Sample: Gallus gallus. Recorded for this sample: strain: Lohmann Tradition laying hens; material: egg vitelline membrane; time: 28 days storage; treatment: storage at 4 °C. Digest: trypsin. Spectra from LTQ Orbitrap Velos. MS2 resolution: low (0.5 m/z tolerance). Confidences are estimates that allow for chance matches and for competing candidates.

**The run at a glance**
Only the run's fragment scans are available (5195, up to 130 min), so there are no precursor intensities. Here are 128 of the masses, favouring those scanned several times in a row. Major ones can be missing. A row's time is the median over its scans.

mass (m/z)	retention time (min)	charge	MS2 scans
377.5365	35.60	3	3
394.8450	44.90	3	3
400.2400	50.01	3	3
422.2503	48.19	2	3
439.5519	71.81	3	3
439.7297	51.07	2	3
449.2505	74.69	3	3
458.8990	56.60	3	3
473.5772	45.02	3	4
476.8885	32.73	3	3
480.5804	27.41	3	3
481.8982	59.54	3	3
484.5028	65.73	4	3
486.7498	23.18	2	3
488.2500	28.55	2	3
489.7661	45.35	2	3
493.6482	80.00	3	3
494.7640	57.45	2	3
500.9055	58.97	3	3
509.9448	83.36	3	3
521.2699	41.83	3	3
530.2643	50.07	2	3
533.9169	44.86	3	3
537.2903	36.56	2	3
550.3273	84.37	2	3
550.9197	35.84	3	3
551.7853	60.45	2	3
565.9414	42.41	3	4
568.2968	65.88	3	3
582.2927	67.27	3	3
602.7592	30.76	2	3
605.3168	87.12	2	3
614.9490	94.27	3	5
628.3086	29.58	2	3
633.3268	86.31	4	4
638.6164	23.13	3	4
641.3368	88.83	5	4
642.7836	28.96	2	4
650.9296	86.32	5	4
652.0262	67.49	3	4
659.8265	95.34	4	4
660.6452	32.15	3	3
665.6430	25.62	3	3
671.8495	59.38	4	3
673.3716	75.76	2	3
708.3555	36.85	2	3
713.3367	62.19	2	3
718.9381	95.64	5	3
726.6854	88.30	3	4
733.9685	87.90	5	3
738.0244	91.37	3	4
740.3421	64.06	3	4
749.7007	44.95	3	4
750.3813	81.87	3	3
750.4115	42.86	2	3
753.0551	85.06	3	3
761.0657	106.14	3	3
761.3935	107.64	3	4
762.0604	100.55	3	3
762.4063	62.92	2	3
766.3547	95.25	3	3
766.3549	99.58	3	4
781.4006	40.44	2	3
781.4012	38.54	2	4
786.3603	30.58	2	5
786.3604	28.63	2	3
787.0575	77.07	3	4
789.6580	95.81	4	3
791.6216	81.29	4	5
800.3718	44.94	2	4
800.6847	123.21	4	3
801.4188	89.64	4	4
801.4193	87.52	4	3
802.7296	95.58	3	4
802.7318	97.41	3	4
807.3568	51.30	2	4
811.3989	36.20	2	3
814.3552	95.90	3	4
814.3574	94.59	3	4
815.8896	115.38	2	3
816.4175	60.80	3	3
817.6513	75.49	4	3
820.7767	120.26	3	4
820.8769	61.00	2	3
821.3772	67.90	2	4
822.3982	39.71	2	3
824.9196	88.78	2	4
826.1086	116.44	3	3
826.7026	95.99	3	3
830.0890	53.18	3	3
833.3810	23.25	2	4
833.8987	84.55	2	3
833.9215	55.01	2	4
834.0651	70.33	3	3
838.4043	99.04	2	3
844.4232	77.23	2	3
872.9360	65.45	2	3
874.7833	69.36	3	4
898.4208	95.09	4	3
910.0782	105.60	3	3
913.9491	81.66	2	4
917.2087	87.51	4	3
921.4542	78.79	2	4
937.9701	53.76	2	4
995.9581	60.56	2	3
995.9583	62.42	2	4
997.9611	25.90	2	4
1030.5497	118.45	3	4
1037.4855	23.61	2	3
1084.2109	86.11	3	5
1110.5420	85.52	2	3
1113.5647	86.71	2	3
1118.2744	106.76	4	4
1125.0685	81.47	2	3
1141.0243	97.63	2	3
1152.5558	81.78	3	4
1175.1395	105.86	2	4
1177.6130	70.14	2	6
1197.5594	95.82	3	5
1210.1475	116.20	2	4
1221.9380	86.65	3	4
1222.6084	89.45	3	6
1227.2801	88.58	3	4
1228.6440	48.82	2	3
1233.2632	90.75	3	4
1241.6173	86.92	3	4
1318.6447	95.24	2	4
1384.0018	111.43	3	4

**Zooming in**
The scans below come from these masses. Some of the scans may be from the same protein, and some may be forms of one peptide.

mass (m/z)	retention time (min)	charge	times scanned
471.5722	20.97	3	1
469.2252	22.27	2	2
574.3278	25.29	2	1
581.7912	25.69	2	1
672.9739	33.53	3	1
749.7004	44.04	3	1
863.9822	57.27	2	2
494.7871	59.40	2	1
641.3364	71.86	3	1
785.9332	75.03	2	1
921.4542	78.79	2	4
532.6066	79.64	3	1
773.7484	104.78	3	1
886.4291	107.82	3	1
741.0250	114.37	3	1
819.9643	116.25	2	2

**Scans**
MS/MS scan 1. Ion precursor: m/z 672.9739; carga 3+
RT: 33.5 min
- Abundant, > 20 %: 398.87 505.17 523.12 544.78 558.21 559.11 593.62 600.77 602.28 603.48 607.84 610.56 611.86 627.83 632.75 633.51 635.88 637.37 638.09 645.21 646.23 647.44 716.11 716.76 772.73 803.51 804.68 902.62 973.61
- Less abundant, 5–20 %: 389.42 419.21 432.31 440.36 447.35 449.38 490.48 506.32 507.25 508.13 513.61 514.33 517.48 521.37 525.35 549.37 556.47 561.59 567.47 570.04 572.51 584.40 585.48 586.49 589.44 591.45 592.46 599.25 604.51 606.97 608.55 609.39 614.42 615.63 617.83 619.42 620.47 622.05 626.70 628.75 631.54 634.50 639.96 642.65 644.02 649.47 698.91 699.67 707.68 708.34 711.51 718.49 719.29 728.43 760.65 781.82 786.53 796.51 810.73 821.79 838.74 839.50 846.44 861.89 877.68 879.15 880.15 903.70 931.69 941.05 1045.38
Candidate: HN[Deamidated]GHYGETM[Oxidation]AVSLQVDGGK
P(correct): 90%
Protein: Polymeric immunoglobulin receptor (PIGR, A0A8V1ACV0)
Assigned peaks:
ion	m/z
b4	447.35
b9 2+	523.12
b10 2+	558.21
b11 2+	607.84
b7	796.51
y8	803.51
y8 isotope	804.68
b16 2+	879.15
y9	902.62
y9 isotope	903.70
y10	973.61

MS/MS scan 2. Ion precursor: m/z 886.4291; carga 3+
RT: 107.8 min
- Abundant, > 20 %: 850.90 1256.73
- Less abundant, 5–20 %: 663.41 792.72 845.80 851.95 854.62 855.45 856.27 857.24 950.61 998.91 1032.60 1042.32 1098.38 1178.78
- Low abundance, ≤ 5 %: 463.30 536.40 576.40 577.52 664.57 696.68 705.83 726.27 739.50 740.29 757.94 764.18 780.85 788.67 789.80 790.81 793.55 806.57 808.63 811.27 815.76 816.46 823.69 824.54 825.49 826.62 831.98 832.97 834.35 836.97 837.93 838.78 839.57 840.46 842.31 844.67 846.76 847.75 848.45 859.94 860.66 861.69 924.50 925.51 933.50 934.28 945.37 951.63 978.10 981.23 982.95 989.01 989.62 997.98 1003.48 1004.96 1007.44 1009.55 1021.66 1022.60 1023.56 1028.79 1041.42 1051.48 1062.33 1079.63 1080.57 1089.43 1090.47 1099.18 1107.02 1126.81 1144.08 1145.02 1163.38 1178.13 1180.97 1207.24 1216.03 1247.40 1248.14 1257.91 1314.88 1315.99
Candidate: GFQIMPHVQYIYTEASESLC[Carbamidomethyl]GVK
P(correct): 99%
Protein: Metalloproteinase inhibitor 3 (TIMP3, P26652)
Assigned peaks:
ion	m/z
y4	463.30
y5	576.40
y6	663.41
y6 isotope	664.57
b14-H2O 2+	845.80
b14 2+	854.62
y9	950.61
y9 isotope	951.63
y10	1079.63
y10 isotope	1080.57

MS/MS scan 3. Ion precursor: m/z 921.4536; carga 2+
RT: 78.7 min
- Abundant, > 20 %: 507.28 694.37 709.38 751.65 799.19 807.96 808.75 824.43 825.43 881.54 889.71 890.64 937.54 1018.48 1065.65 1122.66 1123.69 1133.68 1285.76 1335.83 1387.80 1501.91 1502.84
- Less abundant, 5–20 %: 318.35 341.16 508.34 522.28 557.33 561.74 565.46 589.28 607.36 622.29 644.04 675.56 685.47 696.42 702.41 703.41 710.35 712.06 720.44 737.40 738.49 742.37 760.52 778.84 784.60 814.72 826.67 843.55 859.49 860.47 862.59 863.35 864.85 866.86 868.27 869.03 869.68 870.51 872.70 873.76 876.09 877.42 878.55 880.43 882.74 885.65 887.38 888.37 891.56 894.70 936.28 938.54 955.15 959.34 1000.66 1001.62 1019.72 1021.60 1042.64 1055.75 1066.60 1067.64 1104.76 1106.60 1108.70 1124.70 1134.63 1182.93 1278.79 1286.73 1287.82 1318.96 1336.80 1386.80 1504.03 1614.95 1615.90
Candidate: NIIDTYGKIDSDFQGR
P(correct): 99%
Protein: Polymeric immunoglobulin receptor (PIGR, A0A8V1ACV0)
Assigned peaks:
ion	m/z
b3	341.16
y4	507.28
y4 isotope	508.34
b5	557.33
y5	622.29
b6-H2O	702.41
y6	709.38
y6 isotope	710.35
b6	720.44
y13 2+	751.65
b7-NH3	760.52
y14 2+	807.96
y7	824.43
y7 isotope	825.43
y8	937.54
y8 isotope	938.54
b9-H2O	1000.66
b9-NH3	1001.62
y9	1065.65
y9 isotope	1066.60
y10-H2O	1104.76
y10	1122.66
y10 isotope	1123.69
b10	1133.68
b10 isotope	1134.63
y11	1285.76
y11 isotope	1286.73
b12	1335.83
b12 isotope	1336.80
y12	1386.80
y13	1501.91
y13 isotope	1502.84
y14	1614.95
y14 isotope	1615.90

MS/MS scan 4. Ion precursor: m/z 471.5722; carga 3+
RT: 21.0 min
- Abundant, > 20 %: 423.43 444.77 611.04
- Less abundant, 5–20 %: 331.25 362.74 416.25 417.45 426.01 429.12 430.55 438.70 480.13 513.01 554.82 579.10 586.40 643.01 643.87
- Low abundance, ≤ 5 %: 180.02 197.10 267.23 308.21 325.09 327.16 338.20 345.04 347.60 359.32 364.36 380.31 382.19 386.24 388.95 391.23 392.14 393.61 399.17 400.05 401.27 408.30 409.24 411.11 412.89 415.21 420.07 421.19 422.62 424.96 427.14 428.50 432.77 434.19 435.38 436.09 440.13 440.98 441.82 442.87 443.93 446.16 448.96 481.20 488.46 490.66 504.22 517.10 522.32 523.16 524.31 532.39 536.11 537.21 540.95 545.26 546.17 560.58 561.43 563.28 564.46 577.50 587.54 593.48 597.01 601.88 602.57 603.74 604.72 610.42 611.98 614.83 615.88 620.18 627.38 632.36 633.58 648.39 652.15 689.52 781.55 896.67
Candidate: KLM[Oxidation]KDGPFGTM[Oxidation]R
P(correct): 99%
Protein: Metalloproteinase inhibitor 3 (TIMP3, P26652)
Assigned peaks:
ion	m/z
y6 2+	362.74
y3	423.43
y11 3+	429.12
y4	480.13
y4 isotope	481.20
y9 2+	513.01
y10 2+	586.40
b11-H2O 2+	611.04
y5	627.38
y11 2+	643.01
y7	781.55

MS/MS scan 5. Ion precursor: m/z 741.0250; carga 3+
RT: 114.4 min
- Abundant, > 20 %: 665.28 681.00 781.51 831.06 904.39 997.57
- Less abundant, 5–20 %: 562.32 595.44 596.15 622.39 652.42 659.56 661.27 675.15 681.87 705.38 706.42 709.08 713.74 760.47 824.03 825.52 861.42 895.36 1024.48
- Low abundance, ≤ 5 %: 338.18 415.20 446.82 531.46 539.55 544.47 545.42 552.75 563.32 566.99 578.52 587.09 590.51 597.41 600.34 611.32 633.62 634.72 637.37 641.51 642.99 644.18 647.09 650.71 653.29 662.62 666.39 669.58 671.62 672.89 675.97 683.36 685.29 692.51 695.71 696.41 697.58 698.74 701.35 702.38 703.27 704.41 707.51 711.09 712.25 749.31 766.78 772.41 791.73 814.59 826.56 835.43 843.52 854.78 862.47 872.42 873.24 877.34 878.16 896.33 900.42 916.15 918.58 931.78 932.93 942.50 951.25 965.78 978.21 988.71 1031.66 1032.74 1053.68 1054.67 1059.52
Candidate: DLWM[Oxidation]VVTGIHDLTEQEYR
P(correct): 99%
Protein: Ovochymase 1 (OVCH2, A0A8V0ZIX6)
Assigned peaks:
ion	m/z
y2	338.18
b3	415.20
b4	562.32
b4 isotope	563.32
y4	595.44
y9 2+	596.15
y16 3+	665.28
y11 2+	681.00
b6	760.47
y6	825.52
y6 isotope	826.56
b7	861.42
y15 2+	904.39
b8	918.58
b9	1031.66

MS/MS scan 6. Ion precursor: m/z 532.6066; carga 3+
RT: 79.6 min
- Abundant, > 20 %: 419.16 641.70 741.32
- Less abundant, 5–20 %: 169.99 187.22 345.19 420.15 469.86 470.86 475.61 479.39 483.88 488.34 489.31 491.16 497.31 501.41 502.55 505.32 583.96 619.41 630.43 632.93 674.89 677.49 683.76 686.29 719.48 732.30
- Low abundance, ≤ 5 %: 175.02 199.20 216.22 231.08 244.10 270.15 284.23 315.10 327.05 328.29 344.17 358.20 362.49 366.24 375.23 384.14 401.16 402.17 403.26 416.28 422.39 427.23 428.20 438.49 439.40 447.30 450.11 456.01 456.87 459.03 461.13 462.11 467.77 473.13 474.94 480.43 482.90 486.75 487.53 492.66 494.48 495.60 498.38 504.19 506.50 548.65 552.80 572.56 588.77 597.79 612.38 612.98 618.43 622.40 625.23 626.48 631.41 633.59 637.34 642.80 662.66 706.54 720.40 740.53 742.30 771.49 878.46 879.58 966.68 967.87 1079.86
Candidate: GWAPPDKTIINATDP
P(correct): 99%
Protein: Metalloproteinase inhibitor 3 (TIMP3, P26652)
Assigned peaks:
ion	m/z
y2	231.08
b2	244.10
b3	315.10
b9 2+	483.88
y11-H2O 2+	583.96
y6	630.43
y6 isotope	631.41
y12 2+	641.70
b13 2+	683.76
b14-H2O 2+ or b14-NH3 2+	732.30
b14 2+	741.32

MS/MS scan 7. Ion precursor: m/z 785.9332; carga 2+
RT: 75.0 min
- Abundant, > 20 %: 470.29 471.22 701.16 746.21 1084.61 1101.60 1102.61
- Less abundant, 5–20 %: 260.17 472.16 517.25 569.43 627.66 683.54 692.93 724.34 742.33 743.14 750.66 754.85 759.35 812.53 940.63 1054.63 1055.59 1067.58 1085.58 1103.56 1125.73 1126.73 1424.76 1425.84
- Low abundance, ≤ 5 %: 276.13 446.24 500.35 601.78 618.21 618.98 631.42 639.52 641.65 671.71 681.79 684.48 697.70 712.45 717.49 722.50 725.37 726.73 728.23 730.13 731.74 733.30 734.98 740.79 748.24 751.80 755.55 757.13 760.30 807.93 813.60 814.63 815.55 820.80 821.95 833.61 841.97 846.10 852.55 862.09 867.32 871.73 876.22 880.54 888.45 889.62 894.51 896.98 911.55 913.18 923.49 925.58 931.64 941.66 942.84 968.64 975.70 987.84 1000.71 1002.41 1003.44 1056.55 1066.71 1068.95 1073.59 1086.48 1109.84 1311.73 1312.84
Candidate: AVFQANQENVPILK
P(correct): 99%
Protein: Sodium/potassium-transporting ATPase subunit alpha (ATP1A1, A0A8V1A740)
Assigned peaks:
ion	m/z
y2	260.17
b4	446.24
y4	470.29
y4 isotope	471.22
b5-NH3	500.35
b5	517.25
y5	569.43
b6	631.42
y6	683.54
y6 isotope	684.48
y12 2+	701.16
b7	759.35
b7 isotope	760.30
y7	812.53
y7 isotope	813.60
b8	888.45
y8	940.63
y8 isotope	941.66
b9	1002.41
b9 isotope	1003.44
y9	1054.63
y9 isotope	1055.59
a10	1073.59
b10-NH3	1084.61
b10-NH3 isotope	1085.58
b10	1101.60
b10 isotope	1102.61
y10	1125.73
y10 isotope	1126.73
b12	1311.73
b12 isotope	1312.84
b13	1424.76

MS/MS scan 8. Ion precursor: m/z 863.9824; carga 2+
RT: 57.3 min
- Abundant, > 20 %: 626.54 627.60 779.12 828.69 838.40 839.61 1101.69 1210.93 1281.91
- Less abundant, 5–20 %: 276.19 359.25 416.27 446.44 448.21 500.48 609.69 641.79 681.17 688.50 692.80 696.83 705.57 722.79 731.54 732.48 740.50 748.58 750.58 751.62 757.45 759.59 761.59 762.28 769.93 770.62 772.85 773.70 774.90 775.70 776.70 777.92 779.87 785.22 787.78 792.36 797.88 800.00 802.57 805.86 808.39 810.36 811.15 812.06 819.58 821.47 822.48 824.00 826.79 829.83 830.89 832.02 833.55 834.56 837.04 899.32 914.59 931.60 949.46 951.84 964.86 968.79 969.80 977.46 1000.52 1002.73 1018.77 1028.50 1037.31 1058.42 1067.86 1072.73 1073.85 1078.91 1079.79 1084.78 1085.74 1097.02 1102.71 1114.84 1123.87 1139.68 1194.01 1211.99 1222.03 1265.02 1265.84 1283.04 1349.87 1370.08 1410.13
Compared with scan 7, the neutral mass is about 156.10 Da heavier. Shared peaks include scan 7's b4, b7, b9 and b10. Shifted by that mass: that scan's y2 to 416.27 (y3 here), y4 to 626.54 (y5 here), y6 to 839.61 (y7 here), y7 to 968.79 (y8 here), y8 to 1097.02 (y9 here).
Candidate: AVFQANQENVPILKR
P(correct): 99%
Protein: Sodium/potassium-transporting ATPase subunit alpha (ATP1A1, A0A8V1A740)
Assigned peaks:
ion	m/z
y3	416.27
b4	446.44
b5-NH3	500.48
y5	626.54
y5 isotope	627.60
y11 2+	641.79
y12 2+	705.57
b7	759.59
y13 2+	779.12
y14 2+	828.69
y7	839.61
y8	968.79
y8 isotope	969.80
b9	1002.73
b10-NH3	1084.78
b10-NH3 isotope	1085.74
y9	1097.02
b10	1101.69
b10 isotope	1102.71
y10	1210.93
y10 isotope	1211.99
y11	1281.91
y11 isotope	1283.04
y12	1410.13

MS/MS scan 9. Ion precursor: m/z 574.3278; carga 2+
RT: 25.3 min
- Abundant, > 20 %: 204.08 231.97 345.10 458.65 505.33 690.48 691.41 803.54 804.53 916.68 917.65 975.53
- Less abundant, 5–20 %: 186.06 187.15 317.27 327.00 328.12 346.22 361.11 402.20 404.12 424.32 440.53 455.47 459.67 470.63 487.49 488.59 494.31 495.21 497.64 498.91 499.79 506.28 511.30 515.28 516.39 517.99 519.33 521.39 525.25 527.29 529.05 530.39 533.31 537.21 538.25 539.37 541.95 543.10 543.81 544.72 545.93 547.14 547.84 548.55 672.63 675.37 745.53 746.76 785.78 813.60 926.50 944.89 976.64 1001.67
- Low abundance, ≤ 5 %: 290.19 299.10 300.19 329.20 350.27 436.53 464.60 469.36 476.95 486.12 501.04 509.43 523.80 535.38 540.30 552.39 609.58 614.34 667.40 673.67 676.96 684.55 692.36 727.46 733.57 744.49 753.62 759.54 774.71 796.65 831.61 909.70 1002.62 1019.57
Candidate: C[Carbamidomethyl]AIIK[Carbamidomethyl]TSLGK
P(correct): 75%
Runners-up: another sequence or form (25%)
Protein: HEP21 secreted LY6/PLAUR domain containing, MHCB region (HEP21, E6N1V2), if the peptide is right
Assigned peaks:
ion	m/z
y2-NH3	187.15
y2 or a2	204.08
b2	231.97
y3 or a3	317.27
b3	345.10
y7 2+	402.20
y4	404.12
y8 2+ or b4	458.65
y9 2+	494.31
y5	505.33
y5 isotope	506.28
y6	690.48
y6 isotope	691.41
b6-NH3	727.46
b6	744.49
y7	803.54
y7 isotope	804.53
b7	831.61
y8	916.68
y8 isotope	917.65
b8-H2O	926.50
b9	1001.67
b9 isotope	1002.62

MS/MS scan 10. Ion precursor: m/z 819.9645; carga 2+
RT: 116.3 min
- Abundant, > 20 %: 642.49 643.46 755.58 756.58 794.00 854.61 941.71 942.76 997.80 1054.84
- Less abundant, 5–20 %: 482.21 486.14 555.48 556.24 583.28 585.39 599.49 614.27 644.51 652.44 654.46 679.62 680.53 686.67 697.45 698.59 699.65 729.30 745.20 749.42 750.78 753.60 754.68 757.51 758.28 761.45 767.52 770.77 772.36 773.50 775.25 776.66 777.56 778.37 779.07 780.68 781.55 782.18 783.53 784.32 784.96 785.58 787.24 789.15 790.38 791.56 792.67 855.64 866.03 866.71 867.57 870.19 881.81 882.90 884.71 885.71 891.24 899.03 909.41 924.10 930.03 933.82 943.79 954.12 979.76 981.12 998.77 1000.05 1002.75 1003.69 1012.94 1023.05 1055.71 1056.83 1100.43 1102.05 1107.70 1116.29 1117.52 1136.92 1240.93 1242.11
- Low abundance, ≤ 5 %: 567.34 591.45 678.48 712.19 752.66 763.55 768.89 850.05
Candidate: VADLWLSVIPEAGLR
P(correct): 99%
Protein: OvoglobulinG2 type AA (G2, I0J172)
Assigned peaks:
ion	m/z
b5	585.39
y6	642.49
y6 isotope	643.46
b6-H2O	680.53
b6	698.59
b6 isotope	699.65
y7	755.58
y7 isotope	756.58
b7-H2O	767.52
y14 2+	770.77
b7	785.58
y8	854.61
y8 isotope	855.64
b8-H2O	866.71
b8-H2O isotope	867.57
b8	884.71
b8 isotope	885.71
y9	941.71
y9 isotope	942.76
b9-H2O	979.76
b9	997.80
b9 isotope	998.77
y10	1054.84
y10 isotope	1055.71
y11	1240.93
y11 isotope	1242.11

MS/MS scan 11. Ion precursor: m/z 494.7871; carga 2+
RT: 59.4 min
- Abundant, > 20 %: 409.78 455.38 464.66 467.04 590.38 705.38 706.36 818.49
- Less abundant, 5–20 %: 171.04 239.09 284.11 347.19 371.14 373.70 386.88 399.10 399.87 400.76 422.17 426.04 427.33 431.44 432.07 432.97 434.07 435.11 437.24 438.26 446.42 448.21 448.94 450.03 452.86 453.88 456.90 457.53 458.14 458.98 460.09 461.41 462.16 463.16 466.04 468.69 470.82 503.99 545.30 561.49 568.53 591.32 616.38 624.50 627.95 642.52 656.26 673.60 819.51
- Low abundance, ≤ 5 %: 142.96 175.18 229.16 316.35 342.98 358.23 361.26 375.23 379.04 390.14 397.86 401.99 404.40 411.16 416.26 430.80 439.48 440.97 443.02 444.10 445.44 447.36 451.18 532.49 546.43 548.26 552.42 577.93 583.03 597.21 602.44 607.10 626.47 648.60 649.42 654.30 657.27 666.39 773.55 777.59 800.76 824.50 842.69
Candidate: GLIDGSVSIK
P(correct): 99%
Protein: Polymeric immunoglobulin receptor (PIGR, A0A8V1ACV0)
Assigned peaks:
ion	m/z
b2	171.04
b3	284.11
y3	347.19
b4	399.10
y8 2+	409.78
y4	446.42
y6	590.38
y6 isotope	591.32
y7	705.38
y7 isotope	706.36
y8	818.49
y8 isotope	819.51
b9-H2O	824.50

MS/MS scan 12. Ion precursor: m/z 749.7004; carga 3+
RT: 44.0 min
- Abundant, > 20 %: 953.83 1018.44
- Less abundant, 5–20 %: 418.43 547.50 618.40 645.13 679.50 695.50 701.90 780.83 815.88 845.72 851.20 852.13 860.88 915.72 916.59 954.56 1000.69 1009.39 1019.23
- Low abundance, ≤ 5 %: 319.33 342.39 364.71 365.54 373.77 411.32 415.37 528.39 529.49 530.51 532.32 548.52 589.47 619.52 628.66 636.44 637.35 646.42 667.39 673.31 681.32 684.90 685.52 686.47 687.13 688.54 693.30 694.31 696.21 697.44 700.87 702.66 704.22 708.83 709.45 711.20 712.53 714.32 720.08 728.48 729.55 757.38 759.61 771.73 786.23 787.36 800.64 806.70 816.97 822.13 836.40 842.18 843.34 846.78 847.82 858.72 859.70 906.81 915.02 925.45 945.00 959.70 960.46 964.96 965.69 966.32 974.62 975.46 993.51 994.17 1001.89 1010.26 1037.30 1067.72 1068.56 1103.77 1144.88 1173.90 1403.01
Candidate: IVEGEC[Carbamidomethyl]GLTGKEEVQAEVGSR
P(correct): 99%
Protein: Polymeric immunoglobulin receptor (PIGR, A0A8V1ACV0)
Assigned peaks:
ion	m/z
y3	319.33
b3	342.39
y4	418.43
y5	547.50
y5 isotope	548.52
y6	618.40
y6 isotope	619.52
y12 2+	645.13
b6	688.54
y13 2+	695.50
y15 2+	780.83
y8	845.72
y8 isotope	846.78
b16 2+	851.20
b8	858.72
b8 isotope	859.70
y16 2+	860.88
b17 2+	915.72
y18 2+	953.83
b9	959.70
y19-H2O 2+	1009.39
y19 2+	1018.44
b20 2+	1037.30
y20 2+	1067.72
y10	1103.77
b13	1403.01

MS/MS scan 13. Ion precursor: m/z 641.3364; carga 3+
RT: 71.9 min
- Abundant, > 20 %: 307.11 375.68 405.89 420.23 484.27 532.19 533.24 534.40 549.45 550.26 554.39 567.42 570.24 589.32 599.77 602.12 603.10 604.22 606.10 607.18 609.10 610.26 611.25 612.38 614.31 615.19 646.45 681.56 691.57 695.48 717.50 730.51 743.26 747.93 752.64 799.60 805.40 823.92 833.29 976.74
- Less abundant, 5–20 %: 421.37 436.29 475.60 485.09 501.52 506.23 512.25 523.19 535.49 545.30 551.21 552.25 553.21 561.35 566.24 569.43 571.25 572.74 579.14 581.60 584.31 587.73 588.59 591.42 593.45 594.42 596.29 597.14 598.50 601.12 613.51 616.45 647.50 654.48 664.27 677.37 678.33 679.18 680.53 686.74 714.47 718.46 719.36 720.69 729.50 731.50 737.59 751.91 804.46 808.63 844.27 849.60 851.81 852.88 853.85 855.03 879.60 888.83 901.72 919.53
Candidate: EKPVISYEGDSAILIC[Carbamidomethyl]K
P(correct): 99%
Protein: Embigin (EMB, A2MXY3)
Assigned peaks:
ion	m/z
y2	307.11
y3	420.23
y3 isotope	421.37
y4	533.24
y4 isotope	534.40
b5	567.42
b11 2+	603.10
y5	646.45
y5 isotope	647.50
b6	654.48
y12 2+	678.33
b13 2+	695.48
y6	717.50
b14 2+	751.91
y7	804.46
b15 2+	808.63
y8	919.53

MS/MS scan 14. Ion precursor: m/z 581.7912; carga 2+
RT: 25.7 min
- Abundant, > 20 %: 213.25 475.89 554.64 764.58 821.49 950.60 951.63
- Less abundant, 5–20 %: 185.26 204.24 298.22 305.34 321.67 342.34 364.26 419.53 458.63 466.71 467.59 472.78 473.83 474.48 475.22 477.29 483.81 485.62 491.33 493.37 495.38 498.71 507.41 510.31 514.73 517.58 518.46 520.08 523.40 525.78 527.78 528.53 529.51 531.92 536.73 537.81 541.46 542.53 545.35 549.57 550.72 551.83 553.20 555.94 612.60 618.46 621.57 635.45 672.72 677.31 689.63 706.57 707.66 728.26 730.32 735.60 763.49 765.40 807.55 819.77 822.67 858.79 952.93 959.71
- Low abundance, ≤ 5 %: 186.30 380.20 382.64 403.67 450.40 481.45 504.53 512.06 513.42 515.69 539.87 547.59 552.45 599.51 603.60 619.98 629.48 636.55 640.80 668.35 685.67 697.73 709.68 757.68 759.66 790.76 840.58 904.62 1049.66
Against scan 12, this peptide measures about 1084.51 Da lighter. Shared peaks include scan 12's b3 and b9. Moved by the same mass, divided by the ion's charge: that scan's y19 2+ to 475.89 (y9 2+ here).
Candidate: IVEGEC[Carbamidomethyl]GLTGK
P(correct): 99%
Protein: Polymeric immunoglobulin receptor (PIGR, A0A8V1ACV0)
Assigned peaks:
ion	m/z
a2	185.26
y2	204.24
b2	213.25
y3	305.34
b3	342.34
y9 2+	475.89
b5-H2O	510.31
b5	528.53
b5 isotope	529.51
y6-NH3	618.46
y6	635.45
y6 isotope	636.55
y7	764.58
y7 isotope	765.40
y8	821.49
y8 isotope	822.67
b8-H2O	840.58
y9	950.60
y9 isotope	951.63
b9	959.71
y10	1049.66

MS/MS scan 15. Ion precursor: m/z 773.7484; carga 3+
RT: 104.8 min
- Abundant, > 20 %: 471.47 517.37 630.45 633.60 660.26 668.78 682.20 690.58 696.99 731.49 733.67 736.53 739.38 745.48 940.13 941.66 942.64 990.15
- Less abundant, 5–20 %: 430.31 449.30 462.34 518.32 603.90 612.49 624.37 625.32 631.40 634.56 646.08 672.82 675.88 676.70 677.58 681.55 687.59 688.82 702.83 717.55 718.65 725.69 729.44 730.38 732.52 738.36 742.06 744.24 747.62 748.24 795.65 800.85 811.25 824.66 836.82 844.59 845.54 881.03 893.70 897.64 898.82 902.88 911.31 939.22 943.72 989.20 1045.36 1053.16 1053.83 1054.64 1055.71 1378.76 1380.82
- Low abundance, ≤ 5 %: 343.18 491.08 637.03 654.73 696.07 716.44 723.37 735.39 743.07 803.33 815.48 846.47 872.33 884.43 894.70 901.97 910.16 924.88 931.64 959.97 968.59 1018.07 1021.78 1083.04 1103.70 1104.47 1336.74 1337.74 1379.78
Candidate: unknown

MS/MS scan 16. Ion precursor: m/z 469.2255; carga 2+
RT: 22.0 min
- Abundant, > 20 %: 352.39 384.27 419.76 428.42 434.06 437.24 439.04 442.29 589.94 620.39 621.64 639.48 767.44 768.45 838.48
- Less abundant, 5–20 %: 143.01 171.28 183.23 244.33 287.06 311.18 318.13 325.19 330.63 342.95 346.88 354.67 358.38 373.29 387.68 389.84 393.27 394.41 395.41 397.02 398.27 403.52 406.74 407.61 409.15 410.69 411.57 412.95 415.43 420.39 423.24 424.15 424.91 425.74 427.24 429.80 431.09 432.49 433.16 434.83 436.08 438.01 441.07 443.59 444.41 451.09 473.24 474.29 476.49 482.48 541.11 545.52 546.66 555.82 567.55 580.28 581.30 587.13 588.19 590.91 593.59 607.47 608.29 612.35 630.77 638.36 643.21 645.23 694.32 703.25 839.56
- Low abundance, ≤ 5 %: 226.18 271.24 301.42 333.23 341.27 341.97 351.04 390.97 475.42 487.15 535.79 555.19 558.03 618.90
Candidate: VAM[Oxidation]FDNPK
P(correct): 99%
Protein: Polymeric immunoglobulin receptor (PIGR, A0A8V1ACV0)
Assigned peaks:
ion	m/z
b2	171.28
y2	244.33
b3	318.13
y3-NH3	341.27
y3	358.38
y6 2+	384.27
y7 2+	419.76
y4	473.24
b5	580.28
y5	620.39
b6	694.32
y6	767.44
y6 isotope	768.45
y7	838.48
y7 isotope	839.56

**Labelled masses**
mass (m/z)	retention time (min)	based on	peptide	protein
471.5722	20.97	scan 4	KLM[Oxidation]KDGPFGTM[Oxidation]R	TIMP3
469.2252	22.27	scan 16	VAM[Oxidation]FDNPK	PIGR
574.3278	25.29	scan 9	C[Carbamidomethyl]AIIK[Carbamidomethyl]TSLGK (uncertain)	HEP21, if the peptide is right
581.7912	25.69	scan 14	IVEGEC[Carbamidomethyl]GLTGK	PIGR
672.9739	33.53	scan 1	HN[Deamidated]GHYGETM[Oxidation]AVSLQVDGGK	PIGR
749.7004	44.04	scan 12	IVEGEC[Carbamidomethyl]GLTGKEEVQAEVGSR	PIGR
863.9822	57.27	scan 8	AVFQANQENVPILKR	ATP1A1
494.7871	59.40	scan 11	GLIDGSVSIK	PIGR
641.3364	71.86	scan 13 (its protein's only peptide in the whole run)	EKPVISYEGDSAILIC[Carbamidomethyl]K	EMB (rests on one peptide)
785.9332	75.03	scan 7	AVFQANQENVPILK	ATP1A1
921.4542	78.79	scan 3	NIIDTYGKIDSDFQGR	PIGR
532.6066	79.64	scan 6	GWAPPDKTIINATDP	TIMP3
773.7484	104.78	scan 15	unknown	-
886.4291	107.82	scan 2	GFQIMPHVQYIYTEASESLC[Carbamidomethyl]GVK	TIMP3
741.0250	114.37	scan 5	DLWM[Oxidation]VVTGIHDLTEQEYR	OVCH2
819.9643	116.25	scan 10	VADLWLSVIPEAGLR	OvoglobulinG2 type AA (I0J172)

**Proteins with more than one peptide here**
- Scans 1, 3, 11, 12, 14 and 16: 6 peptides of Polymeric immunoglobulin receptor (PIGR, A0A8V1ACV0). These scans cover residues 52-61, 196-211, 322-329, 366-386 and 457-475 of its 661 residues.
- Scans 2, 4 and 6: 3 peptides of Metalloproteinase inhibitor 3 (TIMP3, P26652). These scans cover residues 51-62, 73-95 and 198-212 of its 212 residues.
- Scans 7 and 8: 2 peptides of Sodium/potassium-transporting ATPase subunit alpha (ATP1A1, A0A8V1A740). These scans cover residues 470-484 of its 1062 residues.